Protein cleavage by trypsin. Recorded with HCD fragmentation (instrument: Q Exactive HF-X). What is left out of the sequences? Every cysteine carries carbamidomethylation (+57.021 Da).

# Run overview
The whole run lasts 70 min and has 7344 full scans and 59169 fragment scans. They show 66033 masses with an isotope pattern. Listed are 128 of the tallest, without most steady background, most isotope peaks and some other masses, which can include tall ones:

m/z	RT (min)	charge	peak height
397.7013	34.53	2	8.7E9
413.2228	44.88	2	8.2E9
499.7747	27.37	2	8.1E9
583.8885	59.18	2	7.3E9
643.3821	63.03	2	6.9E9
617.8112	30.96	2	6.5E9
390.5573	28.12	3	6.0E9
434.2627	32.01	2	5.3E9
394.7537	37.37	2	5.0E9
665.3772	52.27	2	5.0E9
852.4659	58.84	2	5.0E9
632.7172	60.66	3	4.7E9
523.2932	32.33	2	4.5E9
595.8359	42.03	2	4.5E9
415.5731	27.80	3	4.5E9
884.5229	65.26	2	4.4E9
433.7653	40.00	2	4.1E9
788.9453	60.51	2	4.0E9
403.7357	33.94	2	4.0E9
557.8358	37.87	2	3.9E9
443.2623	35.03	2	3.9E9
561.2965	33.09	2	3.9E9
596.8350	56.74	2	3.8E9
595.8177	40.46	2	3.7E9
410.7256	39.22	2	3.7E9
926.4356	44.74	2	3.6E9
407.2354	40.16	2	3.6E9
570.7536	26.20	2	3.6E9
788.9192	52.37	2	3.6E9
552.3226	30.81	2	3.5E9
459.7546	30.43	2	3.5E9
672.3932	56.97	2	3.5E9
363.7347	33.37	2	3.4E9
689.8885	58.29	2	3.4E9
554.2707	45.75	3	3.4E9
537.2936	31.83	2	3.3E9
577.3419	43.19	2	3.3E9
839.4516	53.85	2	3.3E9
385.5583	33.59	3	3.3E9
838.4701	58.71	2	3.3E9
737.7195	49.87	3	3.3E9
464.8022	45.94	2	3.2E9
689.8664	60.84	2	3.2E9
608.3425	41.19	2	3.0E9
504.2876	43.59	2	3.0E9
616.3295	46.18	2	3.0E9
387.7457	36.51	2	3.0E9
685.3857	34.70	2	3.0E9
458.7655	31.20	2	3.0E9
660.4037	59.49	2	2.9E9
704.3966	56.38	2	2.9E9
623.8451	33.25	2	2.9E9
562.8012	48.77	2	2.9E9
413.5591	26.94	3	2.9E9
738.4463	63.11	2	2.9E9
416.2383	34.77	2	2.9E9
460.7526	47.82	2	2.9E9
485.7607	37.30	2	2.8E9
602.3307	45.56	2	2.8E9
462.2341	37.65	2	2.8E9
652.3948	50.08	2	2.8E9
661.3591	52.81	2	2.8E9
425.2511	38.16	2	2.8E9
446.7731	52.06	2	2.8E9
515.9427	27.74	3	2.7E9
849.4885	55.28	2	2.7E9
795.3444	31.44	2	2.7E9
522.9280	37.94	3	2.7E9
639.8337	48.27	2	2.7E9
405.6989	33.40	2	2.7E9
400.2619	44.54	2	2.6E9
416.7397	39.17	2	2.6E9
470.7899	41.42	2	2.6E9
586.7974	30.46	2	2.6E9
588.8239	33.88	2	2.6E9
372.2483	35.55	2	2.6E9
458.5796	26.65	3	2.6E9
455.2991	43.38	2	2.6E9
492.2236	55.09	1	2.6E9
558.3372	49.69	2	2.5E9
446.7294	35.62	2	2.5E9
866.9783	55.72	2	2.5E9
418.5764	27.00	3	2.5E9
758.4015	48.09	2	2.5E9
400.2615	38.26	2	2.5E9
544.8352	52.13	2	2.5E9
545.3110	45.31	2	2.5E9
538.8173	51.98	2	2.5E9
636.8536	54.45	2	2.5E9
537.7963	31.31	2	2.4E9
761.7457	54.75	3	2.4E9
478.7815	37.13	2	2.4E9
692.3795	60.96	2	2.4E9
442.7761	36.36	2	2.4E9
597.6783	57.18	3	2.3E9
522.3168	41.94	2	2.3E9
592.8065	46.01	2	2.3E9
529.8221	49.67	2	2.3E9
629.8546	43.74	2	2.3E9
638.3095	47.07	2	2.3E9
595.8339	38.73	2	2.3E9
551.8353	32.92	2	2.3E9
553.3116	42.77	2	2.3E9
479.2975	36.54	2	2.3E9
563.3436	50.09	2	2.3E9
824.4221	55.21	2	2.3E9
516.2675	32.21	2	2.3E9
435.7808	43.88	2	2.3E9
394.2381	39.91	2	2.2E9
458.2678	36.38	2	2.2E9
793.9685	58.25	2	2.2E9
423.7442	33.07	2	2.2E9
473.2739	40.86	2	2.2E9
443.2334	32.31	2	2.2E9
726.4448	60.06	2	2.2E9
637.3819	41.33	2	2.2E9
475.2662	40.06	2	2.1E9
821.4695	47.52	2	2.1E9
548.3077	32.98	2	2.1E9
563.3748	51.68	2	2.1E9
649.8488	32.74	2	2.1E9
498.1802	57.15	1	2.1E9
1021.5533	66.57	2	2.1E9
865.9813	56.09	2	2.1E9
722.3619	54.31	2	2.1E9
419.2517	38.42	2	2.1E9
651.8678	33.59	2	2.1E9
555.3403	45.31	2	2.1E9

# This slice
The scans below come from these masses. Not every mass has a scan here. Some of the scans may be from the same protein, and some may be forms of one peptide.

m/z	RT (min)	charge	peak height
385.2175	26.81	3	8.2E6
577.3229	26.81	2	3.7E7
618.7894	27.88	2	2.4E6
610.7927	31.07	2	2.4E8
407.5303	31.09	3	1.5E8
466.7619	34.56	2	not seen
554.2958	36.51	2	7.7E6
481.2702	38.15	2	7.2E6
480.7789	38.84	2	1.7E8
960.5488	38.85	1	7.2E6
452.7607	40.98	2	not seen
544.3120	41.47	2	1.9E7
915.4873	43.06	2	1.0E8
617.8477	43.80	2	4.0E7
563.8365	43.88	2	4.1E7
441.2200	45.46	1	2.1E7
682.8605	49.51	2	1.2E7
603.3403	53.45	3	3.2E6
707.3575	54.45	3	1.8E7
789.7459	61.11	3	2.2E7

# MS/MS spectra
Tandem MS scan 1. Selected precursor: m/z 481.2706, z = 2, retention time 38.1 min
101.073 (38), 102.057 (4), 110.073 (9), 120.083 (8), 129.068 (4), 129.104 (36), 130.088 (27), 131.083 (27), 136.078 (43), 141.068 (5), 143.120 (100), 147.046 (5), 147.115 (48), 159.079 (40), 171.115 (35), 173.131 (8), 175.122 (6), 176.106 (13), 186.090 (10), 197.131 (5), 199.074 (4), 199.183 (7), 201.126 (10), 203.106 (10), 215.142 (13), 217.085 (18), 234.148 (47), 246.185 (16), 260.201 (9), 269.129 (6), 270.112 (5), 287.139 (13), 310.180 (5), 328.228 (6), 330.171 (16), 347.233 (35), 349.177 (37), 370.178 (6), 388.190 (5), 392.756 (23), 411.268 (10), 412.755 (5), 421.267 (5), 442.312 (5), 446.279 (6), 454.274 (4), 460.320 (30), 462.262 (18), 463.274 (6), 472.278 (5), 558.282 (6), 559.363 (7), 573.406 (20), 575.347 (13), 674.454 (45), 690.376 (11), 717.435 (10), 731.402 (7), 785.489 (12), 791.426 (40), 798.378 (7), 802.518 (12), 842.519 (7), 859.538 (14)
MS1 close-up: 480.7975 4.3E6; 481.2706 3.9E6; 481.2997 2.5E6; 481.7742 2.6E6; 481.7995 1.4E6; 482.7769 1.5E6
Marked peaks:
m/z 147.115: y1 +K
m/z 234.148: y2 +S
m/z 349.177: y3 +N[+0.9840]
m/z 462.262: y4 +I
m/z 575.347: y5 +I
m/z 690.376: y6 +D
m/z 791.426: y7 +T
m/z 171.115: b2 +AV
m/z 129.104: y1-H2O
m/z 130.088: y1-NH3
m/z 143.120: a2
m/z 330.171: internal TDI
Match: AVTDIIN[+0.9840]SK 99%
From: Acetaldehyde dehydrogenase (BTBSAS_20015, A0A1D2LUF8)

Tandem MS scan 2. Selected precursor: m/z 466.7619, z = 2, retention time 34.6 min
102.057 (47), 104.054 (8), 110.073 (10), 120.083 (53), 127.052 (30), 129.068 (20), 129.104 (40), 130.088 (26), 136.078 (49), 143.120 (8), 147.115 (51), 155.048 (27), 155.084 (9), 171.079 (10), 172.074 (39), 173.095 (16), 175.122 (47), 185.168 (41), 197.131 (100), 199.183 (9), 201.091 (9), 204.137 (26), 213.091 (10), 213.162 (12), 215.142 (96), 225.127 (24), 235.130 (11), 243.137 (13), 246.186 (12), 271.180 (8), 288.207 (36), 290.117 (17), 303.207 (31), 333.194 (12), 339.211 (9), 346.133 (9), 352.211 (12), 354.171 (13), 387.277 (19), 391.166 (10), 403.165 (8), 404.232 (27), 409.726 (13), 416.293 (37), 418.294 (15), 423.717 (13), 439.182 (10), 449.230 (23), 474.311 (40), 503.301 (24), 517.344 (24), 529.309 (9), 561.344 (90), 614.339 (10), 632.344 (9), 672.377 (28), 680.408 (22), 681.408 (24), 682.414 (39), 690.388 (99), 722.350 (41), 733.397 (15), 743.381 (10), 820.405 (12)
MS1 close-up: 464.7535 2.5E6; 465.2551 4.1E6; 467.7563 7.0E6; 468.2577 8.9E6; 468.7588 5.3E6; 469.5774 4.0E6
Marked peaks:
m/z 175.122: y1 +R
m/z 288.207: y2 +I
m/z 387.277: y3 +V
m/z 474.311: y4 +S
m/z 561.344: y5 +S
m/z 690.388: y6 +E
m/z 243.137: b2 +EI
m/z 271.180: y2-NH3
m/z 672.377: y6-H2O
m/z 225.127: b2-H2O
m/z 354.171: b3-H2O
m/z 102.057: a1
m/z 215.142: a2
Match: EIESSVIR 99%
From: Ribonuclease HI (rnhA, A0A1D2LZY4)

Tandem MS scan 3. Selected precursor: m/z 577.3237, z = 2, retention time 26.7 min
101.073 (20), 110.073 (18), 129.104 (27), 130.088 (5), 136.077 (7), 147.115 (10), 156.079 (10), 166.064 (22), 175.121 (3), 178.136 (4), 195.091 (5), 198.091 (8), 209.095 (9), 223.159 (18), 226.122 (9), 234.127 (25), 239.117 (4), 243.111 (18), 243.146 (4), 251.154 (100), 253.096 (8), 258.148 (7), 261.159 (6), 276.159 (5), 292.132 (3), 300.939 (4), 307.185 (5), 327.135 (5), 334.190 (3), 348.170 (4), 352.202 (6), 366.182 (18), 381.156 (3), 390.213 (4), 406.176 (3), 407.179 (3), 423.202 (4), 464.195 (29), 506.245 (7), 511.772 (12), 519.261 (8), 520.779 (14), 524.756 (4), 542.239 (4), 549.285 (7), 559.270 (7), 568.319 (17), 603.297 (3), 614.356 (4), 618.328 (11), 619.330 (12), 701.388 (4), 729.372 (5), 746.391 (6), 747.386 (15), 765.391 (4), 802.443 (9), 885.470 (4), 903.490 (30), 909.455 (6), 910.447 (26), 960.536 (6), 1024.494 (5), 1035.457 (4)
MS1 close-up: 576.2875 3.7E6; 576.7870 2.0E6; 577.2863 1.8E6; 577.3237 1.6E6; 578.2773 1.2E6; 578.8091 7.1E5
Marked peaks:
m/z 147.115: y1 +K
m/z 276.159: y2 +E
m/z 614.356: y6
m/z 701.388: y7 +S
m/z 802.443: y8 +T
m/z 903.490: y9 +T
m/z 520.779: y10++ +H
m/z 251.154: b2 +LH
m/z 352.202: b3 +T
m/z 765.391: b8
m/z 129.104: y1-H2O
m/z 130.088: y1-NH3
m/z 258.148: y2-H2O
m/z 885.470: y9-H2O
m/z 511.772: y10-H2O++
m/z 334.190: b3-H2O
m/z 747.386: b8-H2O
m/z 223.159: a2
m/z 568.319: precursor-H2O++
m/z 226.122: internal GPA
m/z 239.117: internal HT
m/z 110.073: immonium H
Match: LHTTSGPAIEK 99%
From: Holliday junction branch migration complex subunit RuvB (ruvB, A0A1D2KC19)

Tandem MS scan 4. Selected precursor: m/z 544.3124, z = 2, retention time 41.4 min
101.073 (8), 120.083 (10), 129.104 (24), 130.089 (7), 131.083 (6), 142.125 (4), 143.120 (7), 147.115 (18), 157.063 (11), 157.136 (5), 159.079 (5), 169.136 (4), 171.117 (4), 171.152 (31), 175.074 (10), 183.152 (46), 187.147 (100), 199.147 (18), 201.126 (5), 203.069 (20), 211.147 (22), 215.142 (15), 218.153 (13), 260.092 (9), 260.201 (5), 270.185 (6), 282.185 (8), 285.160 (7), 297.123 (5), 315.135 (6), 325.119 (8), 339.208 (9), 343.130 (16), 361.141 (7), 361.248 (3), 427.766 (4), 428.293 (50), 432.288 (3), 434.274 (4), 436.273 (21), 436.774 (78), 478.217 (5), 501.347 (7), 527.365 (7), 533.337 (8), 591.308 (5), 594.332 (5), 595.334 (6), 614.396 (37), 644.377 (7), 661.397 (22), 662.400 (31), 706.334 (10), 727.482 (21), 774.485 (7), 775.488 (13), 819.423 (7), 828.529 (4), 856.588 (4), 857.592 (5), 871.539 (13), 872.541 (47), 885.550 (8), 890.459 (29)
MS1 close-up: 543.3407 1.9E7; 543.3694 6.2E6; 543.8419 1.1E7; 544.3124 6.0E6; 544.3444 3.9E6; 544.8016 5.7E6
Marked peaks:
m/z 147.115: y1 +K
m/z 218.153: y2 +A
m/z 428.293: y4 +PI
m/z 527.365: y5 +V
m/z 614.396: y6 +S
m/z 727.482: y7 +I
m/z 828.529: y8 +T
m/z 885.550: y9 +G
m/z 203.069: b2 +SD
m/z 260.092: b3 +G
m/z 361.141: b4 +T
m/z 129.104: y1-H2O
m/z 130.089: y1-NH3
m/z 201.126: y2-NH3
m/z 434.274: y9-H2O++
m/z 343.130: b4-H2O
m/z 175.074: a2
m/z 282.185: internal PIA
Match: SDGTISVPIAK 99%
From: Holliday junction branch migration complex subunit RuvB (ruvB, A0A1D2KC19)
Another precursor seems to contribute: TIPIQTATIK (2+), giving b2 215.142, y2 260.201, y3 361.248, y4 432.288, y5 533.337, y6 661.397, y7 774.485, y8 871.539

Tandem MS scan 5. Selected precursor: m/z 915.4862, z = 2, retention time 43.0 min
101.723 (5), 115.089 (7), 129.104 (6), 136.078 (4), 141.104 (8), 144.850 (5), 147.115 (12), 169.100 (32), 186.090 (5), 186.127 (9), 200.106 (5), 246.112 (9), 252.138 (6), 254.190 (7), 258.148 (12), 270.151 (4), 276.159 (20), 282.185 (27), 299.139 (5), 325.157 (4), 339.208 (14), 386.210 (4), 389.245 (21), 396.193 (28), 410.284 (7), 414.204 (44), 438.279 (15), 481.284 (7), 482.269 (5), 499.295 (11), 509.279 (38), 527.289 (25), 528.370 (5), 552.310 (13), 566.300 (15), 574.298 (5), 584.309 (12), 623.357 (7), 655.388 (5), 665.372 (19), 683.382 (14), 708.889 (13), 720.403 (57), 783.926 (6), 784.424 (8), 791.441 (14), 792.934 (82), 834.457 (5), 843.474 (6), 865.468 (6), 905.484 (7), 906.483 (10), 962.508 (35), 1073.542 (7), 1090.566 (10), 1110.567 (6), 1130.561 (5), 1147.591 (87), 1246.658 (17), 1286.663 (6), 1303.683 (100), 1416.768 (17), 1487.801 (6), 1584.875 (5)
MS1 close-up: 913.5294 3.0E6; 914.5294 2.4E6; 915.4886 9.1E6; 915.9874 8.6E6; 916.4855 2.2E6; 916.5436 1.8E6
Marked peaks:
m/z 147.115: y1 +K
m/z 276.159: y2 +E
m/z 389.245: y3 +I
m/z 552.310: y4 +Y
m/z 720.403: y6 +PA
m/z 791.441: y7 +A
m/z 905.484: y8 +N
m/z 962.508: y9 +G
m/z 1090.566: y10 +Q
m/z 1147.591: y11 +G
m/z 574.298: y11++
m/z 1246.658: y12 +V
m/z 1303.683: y13 +G
m/z 1416.768: y14 +I
m/z 708.889: y14++
m/z 1487.801: y15 +A
m/z 792.934: y16++ +P
m/z 246.112: b3 +SGT
m/z 414.204: b5 +PA
m/z 527.289: b6 +I
m/z 584.309: b7 +G
m/z 683.382: b8 +V
m/z 1110.567: b13
m/z 129.104: y1-H2O
m/z 258.148: y2-H2O
m/z 1073.542: y10-NH3
m/z 1130.561: y11-NH3
m/z 1286.663: y13-NH3
m/z 783.926: y16-H2O++
m/z 784.424: y16-NH3++
m/z 834.457: y17-H2O++
m/z 325.157: b4-H2O
m/z 396.193: b5-H2O
m/z 509.279: b6-H2O
m/z 566.300: b7-H2O
m/z 665.372: b8-H2O
m/z 386.210: a5
m/z 499.295: a6
m/z 655.388: a8
m/z 906.483: precursor-H2O++
m/z 141.104: internal PA-CO
m/z 169.100: internal PA
m/z 186.090: internal GQ
m/z 252.138: internal TPA-H2O
m/z 270.151: internal TPA
m/z 282.185: internal PAI
m/z 339.208: internal PAIG
m/z 438.279: internal PAIGV
m/z 136.078: immonium Y
Match: SGTPAIGVGQGNAPAYIEK 99%
From: Acetaldehyde dehydrogenase (BTBSAS_20015, A0A1D2LUF8)

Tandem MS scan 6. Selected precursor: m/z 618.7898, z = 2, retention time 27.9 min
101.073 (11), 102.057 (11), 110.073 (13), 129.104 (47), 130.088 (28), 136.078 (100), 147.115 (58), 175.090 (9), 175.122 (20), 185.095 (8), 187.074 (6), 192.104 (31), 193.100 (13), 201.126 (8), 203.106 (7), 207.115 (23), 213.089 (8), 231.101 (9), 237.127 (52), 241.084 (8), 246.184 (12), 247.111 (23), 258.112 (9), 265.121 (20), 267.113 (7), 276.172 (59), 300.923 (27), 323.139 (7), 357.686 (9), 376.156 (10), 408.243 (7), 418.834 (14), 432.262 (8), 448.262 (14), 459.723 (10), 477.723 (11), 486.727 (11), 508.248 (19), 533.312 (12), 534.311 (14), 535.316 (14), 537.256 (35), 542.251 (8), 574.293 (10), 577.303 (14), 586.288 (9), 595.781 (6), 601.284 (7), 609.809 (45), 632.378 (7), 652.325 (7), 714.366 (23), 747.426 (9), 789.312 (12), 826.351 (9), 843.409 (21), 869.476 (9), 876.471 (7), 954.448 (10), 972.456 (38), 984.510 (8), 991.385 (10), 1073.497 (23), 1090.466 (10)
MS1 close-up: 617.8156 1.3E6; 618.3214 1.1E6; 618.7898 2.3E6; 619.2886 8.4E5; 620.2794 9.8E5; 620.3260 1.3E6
Marked peaks:
m/z 147.115: y1 +K
m/z 246.184: y2 +V
m/z 448.262: y3 +W[+15.9949]
m/z 577.303: y4 +E
m/z 714.366: y5 +H
m/z 357.686: y5++
m/z 843.409: y6 +E
m/z 972.456: y7 +E
m/z 486.727: y7++
m/z 1073.497: y8 +T
m/z 537.256: y8++
m/z 265.121: b2 +YT
m/z 789.312: b6
m/z 991.385: b7 +W[+15.9949]
m/z 1090.466: b8 +V
m/z 129.104: y1-H2O
m/z 130.088: y1-NH3
m/z 954.448: y7-H2O
m/z 477.723: y7-H2O++
m/z 247.111: b2-H2O
m/z 376.156: b3-H2O
m/z 237.127: a2
m/z 203.106: internal TE-CO
m/z 213.089: internal TE-H2O
m/z 231.101: internal TE
m/z 267.113: internal EH
m/z 102.057: immonium E
m/z 110.073: immonium H
m/z 136.078: immonium Y
Match: YTEEHEW[+15.9949]VK 90%
From: Glycine cleavage system H protein (gcvH, A0A1D2LX22)

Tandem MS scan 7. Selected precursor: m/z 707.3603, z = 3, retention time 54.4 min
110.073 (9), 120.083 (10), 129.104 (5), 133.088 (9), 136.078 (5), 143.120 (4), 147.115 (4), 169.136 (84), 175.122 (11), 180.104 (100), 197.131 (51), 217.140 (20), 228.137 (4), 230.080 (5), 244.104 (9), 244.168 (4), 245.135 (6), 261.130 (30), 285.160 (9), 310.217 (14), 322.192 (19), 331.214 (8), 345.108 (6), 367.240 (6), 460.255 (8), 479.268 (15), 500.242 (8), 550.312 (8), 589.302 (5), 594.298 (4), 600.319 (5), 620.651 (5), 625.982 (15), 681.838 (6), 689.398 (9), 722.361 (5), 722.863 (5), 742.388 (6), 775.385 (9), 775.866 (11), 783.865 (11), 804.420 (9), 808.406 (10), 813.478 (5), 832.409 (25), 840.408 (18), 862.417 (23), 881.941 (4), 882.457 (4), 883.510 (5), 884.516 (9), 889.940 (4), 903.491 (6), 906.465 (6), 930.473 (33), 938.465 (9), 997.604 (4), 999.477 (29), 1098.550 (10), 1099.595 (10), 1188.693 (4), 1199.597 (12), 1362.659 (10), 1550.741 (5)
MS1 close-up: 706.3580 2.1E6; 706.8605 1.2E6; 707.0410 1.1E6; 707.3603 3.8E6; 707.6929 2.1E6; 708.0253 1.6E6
Marked peaks:
m/z 175.122: y1 +R
m/z 331.214: y3 +GV
m/z 460.255: y4 +E
m/z 589.302: y5 +E
m/z 775.385: y6 +W
m/z 862.417: y7 +S
m/z 999.477: y8 +H
m/z 500.242: y8++
m/z 1098.550: y9 +V
m/z 1199.597: y10 +T
m/z 1362.659: y11 +Y
m/z 681.838: y11++
m/z 1550.741: y13 +GM
m/z 775.866: y13++
m/z 832.409: y14++ +L
m/z 881.941: y15++ +V
m/z 930.473: y16++ +P
m/z 620.651: y16+++
m/z 261.130: b2 +LM[+15.9949]
m/z 197.131: b2-CH4SO
m/z 310.217: internal PVL
m/z 367.240: internal PVLG
m/z 110.073: immonium H
m/z 136.078: immonium Y
Match: LM[+15.9949]PVLGMYTVHSWEEGVR 98%
From: Acetaldehyde dehydrogenase (BTBSAS_20015, A0A1D2LUF8)

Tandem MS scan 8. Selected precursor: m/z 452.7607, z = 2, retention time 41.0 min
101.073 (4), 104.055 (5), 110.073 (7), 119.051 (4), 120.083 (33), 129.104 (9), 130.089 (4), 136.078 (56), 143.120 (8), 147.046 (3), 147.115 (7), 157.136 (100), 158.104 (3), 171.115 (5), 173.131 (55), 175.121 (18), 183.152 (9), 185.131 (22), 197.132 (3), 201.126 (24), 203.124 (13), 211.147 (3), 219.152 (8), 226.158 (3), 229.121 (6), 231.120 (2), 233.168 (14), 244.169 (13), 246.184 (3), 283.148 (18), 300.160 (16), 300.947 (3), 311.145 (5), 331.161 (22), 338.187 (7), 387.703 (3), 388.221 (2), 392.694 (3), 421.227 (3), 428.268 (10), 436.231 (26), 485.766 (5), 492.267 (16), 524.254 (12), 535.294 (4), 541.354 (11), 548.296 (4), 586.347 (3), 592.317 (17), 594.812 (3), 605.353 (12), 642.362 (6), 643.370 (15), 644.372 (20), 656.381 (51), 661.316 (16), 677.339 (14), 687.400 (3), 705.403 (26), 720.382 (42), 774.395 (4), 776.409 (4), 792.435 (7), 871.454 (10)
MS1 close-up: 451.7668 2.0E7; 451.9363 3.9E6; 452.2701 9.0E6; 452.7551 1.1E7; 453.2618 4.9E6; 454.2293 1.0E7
Marked peaks:
m/z 175.121: y1 +R
m/z 421.227: y3 +M[+15.9949]V
m/z 492.267: y4 +A
m/z 605.353: y5 +L
m/z 720.382: y6 +D
m/z 185.131: b2 +AI
m/z 300.160: b3 +D
m/z 428.268: y4-CH4SO
m/z 541.354: y5-CH4SO
m/z 656.381: y6-CH4SO
m/z 157.136: a2
m/z 104.055: immonium M
Match: AIDLAM[+15.9949]VR 90%
From: Uncharacterized protein (BTBSAS_110049, A0A1D2KJ00)

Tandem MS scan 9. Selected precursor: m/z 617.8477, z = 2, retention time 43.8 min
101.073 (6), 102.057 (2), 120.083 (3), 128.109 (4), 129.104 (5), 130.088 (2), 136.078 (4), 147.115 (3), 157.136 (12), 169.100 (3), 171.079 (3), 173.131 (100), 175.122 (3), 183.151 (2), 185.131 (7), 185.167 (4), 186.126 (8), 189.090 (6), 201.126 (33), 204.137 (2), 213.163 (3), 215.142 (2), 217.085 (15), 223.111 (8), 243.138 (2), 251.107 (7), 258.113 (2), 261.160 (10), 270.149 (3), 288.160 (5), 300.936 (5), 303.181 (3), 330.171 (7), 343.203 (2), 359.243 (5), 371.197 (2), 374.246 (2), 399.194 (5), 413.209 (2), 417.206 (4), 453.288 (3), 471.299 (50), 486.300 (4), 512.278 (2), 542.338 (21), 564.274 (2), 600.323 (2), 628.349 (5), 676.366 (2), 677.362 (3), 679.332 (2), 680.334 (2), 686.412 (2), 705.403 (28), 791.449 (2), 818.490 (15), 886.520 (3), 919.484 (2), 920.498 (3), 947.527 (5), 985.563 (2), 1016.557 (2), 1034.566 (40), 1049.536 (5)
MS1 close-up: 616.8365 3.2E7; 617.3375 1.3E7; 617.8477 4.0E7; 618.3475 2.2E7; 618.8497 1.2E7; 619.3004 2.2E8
Marked peaks:
m/z 147.115: y1 +K
m/z 204.137: y2 +G
m/z 261.160: y3 +G
m/z 374.246: y4 +I
m/z 471.299: y5 +P
m/z 542.338: y6 +A
m/z 705.403: y7 +Y
m/z 818.490: y8 +L
m/z 947.527: y9 +E
m/z 1034.566: y10 +S
m/z 201.126: b2 +TV
m/z 288.160: b3 +S
m/z 417.206: b4 +E
m/z 129.104: y1-H2O
m/z 130.088: y1-NH3
m/z 186.126: y2-H2O
m/z 1016.557: y10-H2O
m/z 270.149: b3-H2O
m/z 399.194: b4-H2O
m/z 512.278: b5-H2O
m/z 173.131: a2
m/z 169.100: internal AP
m/z 189.090: internal SE-CO
m/z 215.142: internal EL-CO
m/z 217.085: internal SE
m/z 243.138: internal EL
m/z 330.171: internal SEL
m/z 102.057: immonium E
m/z 136.078: immonium Y
Match: TVSELYAPIGGK 99%
From: Glycine cleavage system H protein (gcvH, A0A1D2LX22)

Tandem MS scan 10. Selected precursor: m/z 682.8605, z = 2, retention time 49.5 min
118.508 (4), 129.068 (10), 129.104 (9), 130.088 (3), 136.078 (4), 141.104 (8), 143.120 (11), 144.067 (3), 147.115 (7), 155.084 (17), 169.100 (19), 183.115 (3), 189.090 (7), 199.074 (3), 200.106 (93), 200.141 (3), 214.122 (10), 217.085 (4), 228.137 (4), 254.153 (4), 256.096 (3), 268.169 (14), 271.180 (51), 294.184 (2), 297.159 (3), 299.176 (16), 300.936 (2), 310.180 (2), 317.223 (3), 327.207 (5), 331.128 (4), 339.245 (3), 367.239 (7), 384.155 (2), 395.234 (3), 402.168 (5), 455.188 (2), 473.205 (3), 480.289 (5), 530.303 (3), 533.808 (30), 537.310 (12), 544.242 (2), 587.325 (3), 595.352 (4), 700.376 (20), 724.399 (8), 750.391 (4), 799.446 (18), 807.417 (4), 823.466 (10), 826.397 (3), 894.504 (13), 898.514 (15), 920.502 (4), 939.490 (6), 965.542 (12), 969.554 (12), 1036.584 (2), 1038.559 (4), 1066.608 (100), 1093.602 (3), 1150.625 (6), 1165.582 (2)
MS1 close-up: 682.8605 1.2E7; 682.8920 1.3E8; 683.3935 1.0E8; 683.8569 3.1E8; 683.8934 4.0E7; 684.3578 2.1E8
Marked peaks:
m/z 147.115: y1 +K
m/z 310.180: y2 +Y
m/z 1165.582: y9
m/z 200.141: b2 +KA
m/z 130.088: y1-NH3
m/z 750.391: y6-H2O
m/z 183.115: b2-NH3
m/z 136.078: immonium Y
Match: KAFYSMLDVYK 45%
From: Uncharacterized protein (BTBSAS_110049, A0A1D2KJ00), if the peptide is right

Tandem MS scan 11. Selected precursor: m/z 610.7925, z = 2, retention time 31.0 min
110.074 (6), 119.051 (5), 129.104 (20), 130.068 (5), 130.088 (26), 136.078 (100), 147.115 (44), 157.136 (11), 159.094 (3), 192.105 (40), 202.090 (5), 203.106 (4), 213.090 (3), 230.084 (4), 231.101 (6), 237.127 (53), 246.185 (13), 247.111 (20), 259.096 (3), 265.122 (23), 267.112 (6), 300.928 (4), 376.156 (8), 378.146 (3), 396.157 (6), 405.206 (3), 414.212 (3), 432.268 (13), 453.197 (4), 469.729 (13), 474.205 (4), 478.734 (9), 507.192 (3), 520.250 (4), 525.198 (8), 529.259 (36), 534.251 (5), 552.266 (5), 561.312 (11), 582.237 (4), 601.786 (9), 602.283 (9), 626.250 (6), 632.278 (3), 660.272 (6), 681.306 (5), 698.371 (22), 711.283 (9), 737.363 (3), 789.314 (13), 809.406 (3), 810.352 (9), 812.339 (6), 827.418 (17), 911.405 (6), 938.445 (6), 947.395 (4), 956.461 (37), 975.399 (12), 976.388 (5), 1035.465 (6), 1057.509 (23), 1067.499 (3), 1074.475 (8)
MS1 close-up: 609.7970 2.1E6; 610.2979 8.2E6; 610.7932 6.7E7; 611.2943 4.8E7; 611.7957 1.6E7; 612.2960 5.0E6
Relative to scan 6, the neutral mass is about 15.99 Da lighter. Recurring here: scan 6's b2, b6, y1 and y2. Shifted by that mass: scan 6's b7 to 975.399, b8 to 1074.475, y3 to 432.268, y4 to 561.312, y5 to 698.371.
Marked peaks:
m/z 147.115: y1 +K
m/z 246.185: y2 +V
m/z 432.268: y3 +W
m/z 561.312: y4 +E
m/z 698.371: y5 +H
m/z 827.418: y6 +E
m/z 414.212: y6++
m/z 956.461: y7 +E
m/z 478.734: y7++
m/z 1057.509: y8 +T
m/z 529.259: y8++
m/z 265.122: b2 +YT
m/z 660.272: b5 +EEH
m/z 789.314: b6 +E
m/z 975.399: b7 +W
m/z 1074.475: b8 +V
m/z 129.104: y1-H2O
m/z 130.088: y1-NH3
m/z 809.406: y6-H2O
m/z 405.206: y6-H2O++
m/z 938.445: y7-H2O
m/z 469.729: y7-H2O++
m/z 520.250: y8-H2O++
m/z 247.111: b2-H2O
m/z 376.156: b3-H2O
m/z 237.127: a2
m/z 632.278: a5
m/z 601.786: precursor-H2O++
m/z 602.283: precursor-NH3++
m/z 203.106: internal TE-CO
m/z 213.090: internal TE-H2O
m/z 231.101: internal TE
m/z 259.096: internal EE
m/z 267.112: internal EH
m/z 378.146: internal EEH-H2O
m/z 396.157: internal EEH
m/z 453.197: internal HEW
m/z 525.198: internal EEHE
m/z 552.266: internal HEWV
m/z 582.237: internal EHEW
m/z 110.074: immonium H
m/z 136.078: immonium Y
m/z 159.094: immonium W
Match: YTEEHEWVK 99%
From: Glycine cleavage system H protein (gcvH, A0A1D2LX22)

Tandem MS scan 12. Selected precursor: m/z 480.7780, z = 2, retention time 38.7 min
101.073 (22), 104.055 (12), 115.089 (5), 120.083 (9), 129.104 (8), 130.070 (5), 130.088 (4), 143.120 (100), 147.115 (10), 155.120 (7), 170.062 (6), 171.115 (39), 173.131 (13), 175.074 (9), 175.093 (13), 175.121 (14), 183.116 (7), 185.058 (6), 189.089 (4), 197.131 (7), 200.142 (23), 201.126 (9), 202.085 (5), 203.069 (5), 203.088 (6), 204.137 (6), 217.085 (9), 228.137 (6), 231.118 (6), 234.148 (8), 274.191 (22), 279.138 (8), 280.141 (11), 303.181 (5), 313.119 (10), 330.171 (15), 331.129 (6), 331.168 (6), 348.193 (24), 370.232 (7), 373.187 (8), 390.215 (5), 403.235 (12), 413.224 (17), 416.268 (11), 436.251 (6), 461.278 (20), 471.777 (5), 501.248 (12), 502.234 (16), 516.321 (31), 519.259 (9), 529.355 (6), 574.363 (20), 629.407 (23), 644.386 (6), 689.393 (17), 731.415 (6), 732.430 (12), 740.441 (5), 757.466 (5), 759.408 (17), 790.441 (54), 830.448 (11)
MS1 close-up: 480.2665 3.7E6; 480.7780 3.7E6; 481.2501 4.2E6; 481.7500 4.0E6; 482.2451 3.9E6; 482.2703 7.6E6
Against scan 1, this peptide measures about 0.99 Da lighter. Shared peaks include that scan's b2, y1 and y2. Shifted by that mass: scan 1's y3 to 348.193, y4 to 461.278, y5 to 574.363, y6 to 689.393, y7 to 790.441.
Marked peaks:
m/z 147.115: y1 +K
m/z 234.148: y2 +S
m/z 348.193: y3 +N
m/z 461.278: y4 +I
m/z 574.363: y5 +I
m/z 689.393: y6 +D
m/z 790.441: y7 +T
m/z 171.115: b2 +AV
m/z 129.104: y1-H2O
m/z 130.088: y1-NH3
m/z 331.168: y3-NH3
m/z 436.251: y8-H2O++
m/z 143.120: a2
m/z 471.777: precursor-H2O++
m/z 330.171: internal TDI
Match: AVTDIINSK 99%
From: Acetaldehyde dehydrogenase (BTBSAS_20015, A0A1D2LUF8)
Another precursor seems to contribute: MADDIIAGR (2+), giving y1 175.121, b2 203.088, y3 303.181, y4 416.268, y5 529.355, y6 644.386, y7 759.408, y8 830.448

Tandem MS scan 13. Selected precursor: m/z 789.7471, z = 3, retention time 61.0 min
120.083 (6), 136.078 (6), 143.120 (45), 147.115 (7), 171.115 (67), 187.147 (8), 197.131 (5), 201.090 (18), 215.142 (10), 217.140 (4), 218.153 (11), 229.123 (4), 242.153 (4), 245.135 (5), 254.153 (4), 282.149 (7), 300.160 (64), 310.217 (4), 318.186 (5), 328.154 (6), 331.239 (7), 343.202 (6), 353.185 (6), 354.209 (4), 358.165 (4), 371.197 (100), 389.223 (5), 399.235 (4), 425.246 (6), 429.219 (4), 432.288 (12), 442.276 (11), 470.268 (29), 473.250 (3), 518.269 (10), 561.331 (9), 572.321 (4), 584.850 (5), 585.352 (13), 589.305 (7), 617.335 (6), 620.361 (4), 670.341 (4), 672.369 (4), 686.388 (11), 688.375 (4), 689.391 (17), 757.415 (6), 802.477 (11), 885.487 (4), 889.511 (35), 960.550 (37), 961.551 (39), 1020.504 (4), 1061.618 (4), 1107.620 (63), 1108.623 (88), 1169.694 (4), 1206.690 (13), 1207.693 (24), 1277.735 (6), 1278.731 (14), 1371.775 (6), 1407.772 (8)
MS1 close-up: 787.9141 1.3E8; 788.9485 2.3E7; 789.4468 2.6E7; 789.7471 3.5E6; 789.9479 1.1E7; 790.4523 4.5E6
Marked peaks:
m/z 620.361: y5
m/z 757.415: y6 +H
m/z 885.487: y7 +Q
m/z 1371.775: y11
m/z 686.388: y11++
m/z 215.142: b2 +LT
m/z 197.131: b2-H2O
m/z 310.217: b3-H2O
m/z 187.147: a2
m/z 120.083: immonium F
m/z 136.078: immonium Y
Match: LTIEDMYEPYLLQHGFLQR as its M+1 isotope 55%
From: Holliday junction branch migration complex subunit RuvB (ruvB, A0A1D2KC19), if the peptide is right

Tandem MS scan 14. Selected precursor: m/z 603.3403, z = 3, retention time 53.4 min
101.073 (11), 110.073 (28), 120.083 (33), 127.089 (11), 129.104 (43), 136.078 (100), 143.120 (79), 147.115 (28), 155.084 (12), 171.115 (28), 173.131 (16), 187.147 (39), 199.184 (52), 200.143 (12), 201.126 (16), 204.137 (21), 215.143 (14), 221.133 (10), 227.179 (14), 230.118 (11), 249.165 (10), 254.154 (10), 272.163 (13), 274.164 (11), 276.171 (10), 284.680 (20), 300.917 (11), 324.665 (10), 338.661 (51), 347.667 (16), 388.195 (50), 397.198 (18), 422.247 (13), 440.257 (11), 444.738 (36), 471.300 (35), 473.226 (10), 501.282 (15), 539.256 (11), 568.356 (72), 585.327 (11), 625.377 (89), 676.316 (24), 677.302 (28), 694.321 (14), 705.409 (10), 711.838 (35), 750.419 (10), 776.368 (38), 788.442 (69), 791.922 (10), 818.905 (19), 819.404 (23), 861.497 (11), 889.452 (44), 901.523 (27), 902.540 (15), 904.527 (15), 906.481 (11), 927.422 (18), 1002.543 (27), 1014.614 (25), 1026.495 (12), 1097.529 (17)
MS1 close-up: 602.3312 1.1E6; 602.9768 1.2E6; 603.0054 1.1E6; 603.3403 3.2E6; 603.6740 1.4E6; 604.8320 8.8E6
Marked peaks:
m/z 147.115: y1 +K
m/z 204.137: y2 +G
m/z 471.300: y5 +PGL
m/z 568.356: y6 +P
m/z 284.680: y6++
m/z 625.377: y7 +G
m/z 788.442: y8 +Y
m/z 901.523: y9 +L
m/z 1014.614: y10 +L
m/z 694.321: b6
m/z 347.667: b6++
m/z 397.198: b7++ +V
m/z 906.481: b8 +L
m/z 129.104: y1-H2O
m/z 276.171: y6-NH3++
m/z 539.256: b5-H2O
m/z 676.316: b6-H2O
m/z 677.302: b6-NH3
m/z 338.661: b6-H2O++
m/z 776.368: b7-NH3
m/z 388.195: b7-H2O++
m/z 889.452: b8-NH3
m/z 444.738: b8-H2O++
m/z 1002.543: b9-NH3
m/z 501.282: b9-H2O++
m/z 101.073: a1
m/z 230.118: a2
m/z 127.089: internal GP-CO
m/z 143.120: internal GL-CO
m/z 155.084: internal GP
m/z 171.115: internal GL
m/z 199.184: internal LL-CO
m/z 227.179: internal LL
m/z 422.247: internal PPGLG
m/z 110.073: immonium H
m/z 136.078: immonium Y
Match: QEALDHVLLYGPPGLGK as its M+1 isotope 99%
From: Holliday junction branch migration complex subunit RuvB (ruvB, A0A1D2KC19)

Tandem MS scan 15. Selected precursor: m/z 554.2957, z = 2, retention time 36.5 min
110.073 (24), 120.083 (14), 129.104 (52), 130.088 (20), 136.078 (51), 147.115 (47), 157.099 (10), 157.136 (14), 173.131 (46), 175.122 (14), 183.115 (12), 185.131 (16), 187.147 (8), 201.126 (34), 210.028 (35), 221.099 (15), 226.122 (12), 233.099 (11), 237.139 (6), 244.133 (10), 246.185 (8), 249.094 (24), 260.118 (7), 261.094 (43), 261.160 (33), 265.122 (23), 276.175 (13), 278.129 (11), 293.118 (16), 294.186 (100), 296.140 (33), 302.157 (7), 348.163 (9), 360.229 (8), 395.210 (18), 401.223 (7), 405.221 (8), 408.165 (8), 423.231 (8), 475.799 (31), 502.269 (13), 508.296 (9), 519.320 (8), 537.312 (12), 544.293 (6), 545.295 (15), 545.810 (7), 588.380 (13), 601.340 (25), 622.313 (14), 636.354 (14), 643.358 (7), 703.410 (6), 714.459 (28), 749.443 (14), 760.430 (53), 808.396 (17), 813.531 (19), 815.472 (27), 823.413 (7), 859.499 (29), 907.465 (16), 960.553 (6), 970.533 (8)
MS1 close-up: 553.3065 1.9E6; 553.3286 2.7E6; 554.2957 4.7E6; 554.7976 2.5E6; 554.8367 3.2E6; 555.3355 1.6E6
Marked peaks:
m/z 147.115: y1 +K
m/z 622.313: y6
m/z 808.396: y7 +W
m/z 907.465: y8 +V
m/z 201.126: b2 +TV
m/z 129.104: y1-H2O
m/z 130.088: y1-NH3
m/z 183.115: b2-H2O
m/z 173.131: a2
m/z 545.295: precursor-H2O++
Match: TVVWTTSDAK 90%
From: BIG2 domain-containing protein (CNY62_02435, A0A1D2KDJ9)

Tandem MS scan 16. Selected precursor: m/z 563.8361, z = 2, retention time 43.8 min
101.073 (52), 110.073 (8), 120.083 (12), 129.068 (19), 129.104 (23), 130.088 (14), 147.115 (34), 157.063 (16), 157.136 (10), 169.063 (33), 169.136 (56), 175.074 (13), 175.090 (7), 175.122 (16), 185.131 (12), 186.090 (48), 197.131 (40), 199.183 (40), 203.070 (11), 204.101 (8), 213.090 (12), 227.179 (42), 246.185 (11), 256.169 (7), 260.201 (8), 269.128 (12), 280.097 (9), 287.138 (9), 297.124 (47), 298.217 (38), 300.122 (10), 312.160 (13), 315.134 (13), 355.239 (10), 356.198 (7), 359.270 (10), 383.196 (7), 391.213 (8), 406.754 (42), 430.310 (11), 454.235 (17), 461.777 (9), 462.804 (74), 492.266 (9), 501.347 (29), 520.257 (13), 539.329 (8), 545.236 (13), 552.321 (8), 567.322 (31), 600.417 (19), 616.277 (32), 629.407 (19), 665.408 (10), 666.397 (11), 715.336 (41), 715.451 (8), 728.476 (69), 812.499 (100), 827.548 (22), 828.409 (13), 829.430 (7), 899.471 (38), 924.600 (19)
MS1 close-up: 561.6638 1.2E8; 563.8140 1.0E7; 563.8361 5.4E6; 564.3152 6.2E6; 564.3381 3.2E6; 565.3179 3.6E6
Marked peaks:
m/z 147.115: y1 +K
m/z 260.201: y2 +I
m/z 501.347: y4 +QI
m/z 629.407: y5 +Q
m/z 728.476: y6 +V
m/z 827.548: y7 +V
m/z 924.600: y8 +P
m/z 462.804: y8++
m/z 203.070: b2 +SD
m/z 300.122: b3 +P
m/z 129.104: y1-H2O
m/z 130.088: y1-NH3
m/z 175.074: a2
m/z 312.160: internal DPV
m/z 355.239: internal QII
m/z 356.198: internal VQQ
m/z 552.321: internal PVVQQ
m/z 665.408: internal PVVQQI
m/z 101.073: immonium Q
Match: SDPVVQQIIK 99%
From: DJ-1 family protein (BTBSAS_160024, A0A1D2LN42)

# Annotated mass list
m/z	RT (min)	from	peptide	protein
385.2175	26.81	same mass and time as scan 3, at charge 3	LHTTSGPAIEK	ruvB
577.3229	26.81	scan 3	LHTTSGPAIEK	ruvB
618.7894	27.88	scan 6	YTEEHEW[+15.9949]VK	gcvH
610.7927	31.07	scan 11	YTEEHEWVK	gcvH
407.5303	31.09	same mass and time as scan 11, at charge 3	YTEEHEWVK	gcvH
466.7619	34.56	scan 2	EIESSVIR	rnhA
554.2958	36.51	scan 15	TVVWTTSDAK	BIG2 domain-containing protein (A0A1D2KDJ9)
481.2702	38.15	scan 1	AVTDIIN[+0.9840]SK	Acetaldehyde dehydrogenase (A0A1D2LUF8)
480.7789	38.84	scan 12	AVTDIINSK	Acetaldehyde dehydrogenase (A0A1D2LUF8)
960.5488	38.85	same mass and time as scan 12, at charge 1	AVTDIINSK	Acetaldehyde dehydrogenase (A0A1D2LUF8)
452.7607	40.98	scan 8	AIDLAM[+15.9949]VR	Uncharacterized protein (A0A1D2KJ00)
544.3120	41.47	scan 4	SDGTISVPIAK	ruvB
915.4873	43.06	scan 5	SGTPAIGVGQGNAPAYIEK	Acetaldehyde dehydrogenase (A0A1D2LUF8)
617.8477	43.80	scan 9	TVSELYAPIGGK	gcvH
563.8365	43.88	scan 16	SDPVVQQIIK	DJ-1 family protein (A0A1D2LN42)
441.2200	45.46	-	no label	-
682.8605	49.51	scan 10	KAFYSMLDVYK (only a guess)	Uncharacterized protein (A0A1D2KJ00), if the peptide is right
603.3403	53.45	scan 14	QEALDHVLLYGPPGLGK as its M+1 isotope	ruvB
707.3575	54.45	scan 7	LM[+15.9949]PVLGMYTVHSWEEGVR	Acetaldehyde dehydrogenase (A0A1D2LUF8)
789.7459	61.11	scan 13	LTIEDMYEPYLLQHGFLQR as its M+1 isotope (uncertain)	ruvB, if the peptide is right

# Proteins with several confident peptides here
- Scans 1, 5, 7 and 12: 3 peptides of Acetaldehyde dehydrogenase (BTBSAS_20015, A0A1D2LUF8). These scans cover residues 207-225, 232-240 and 340-357 of its 446 residues.
- Scans 3, 4 and 14: 3 peptides of Holliday junction branch migration complex subunit RuvB (ruvB, A0A1D2KC19). These scans cover residues 50-66, 81-91 and 236-246 of its 331 residues. Scan 13 may belong here too.
- Scans 6, 9 and 11: 2 peptides of Glycine cleavage system H protein (gcvH, A0A1D2LX22). These scans cover residues 9-17 and 64-75 of its 126 residues.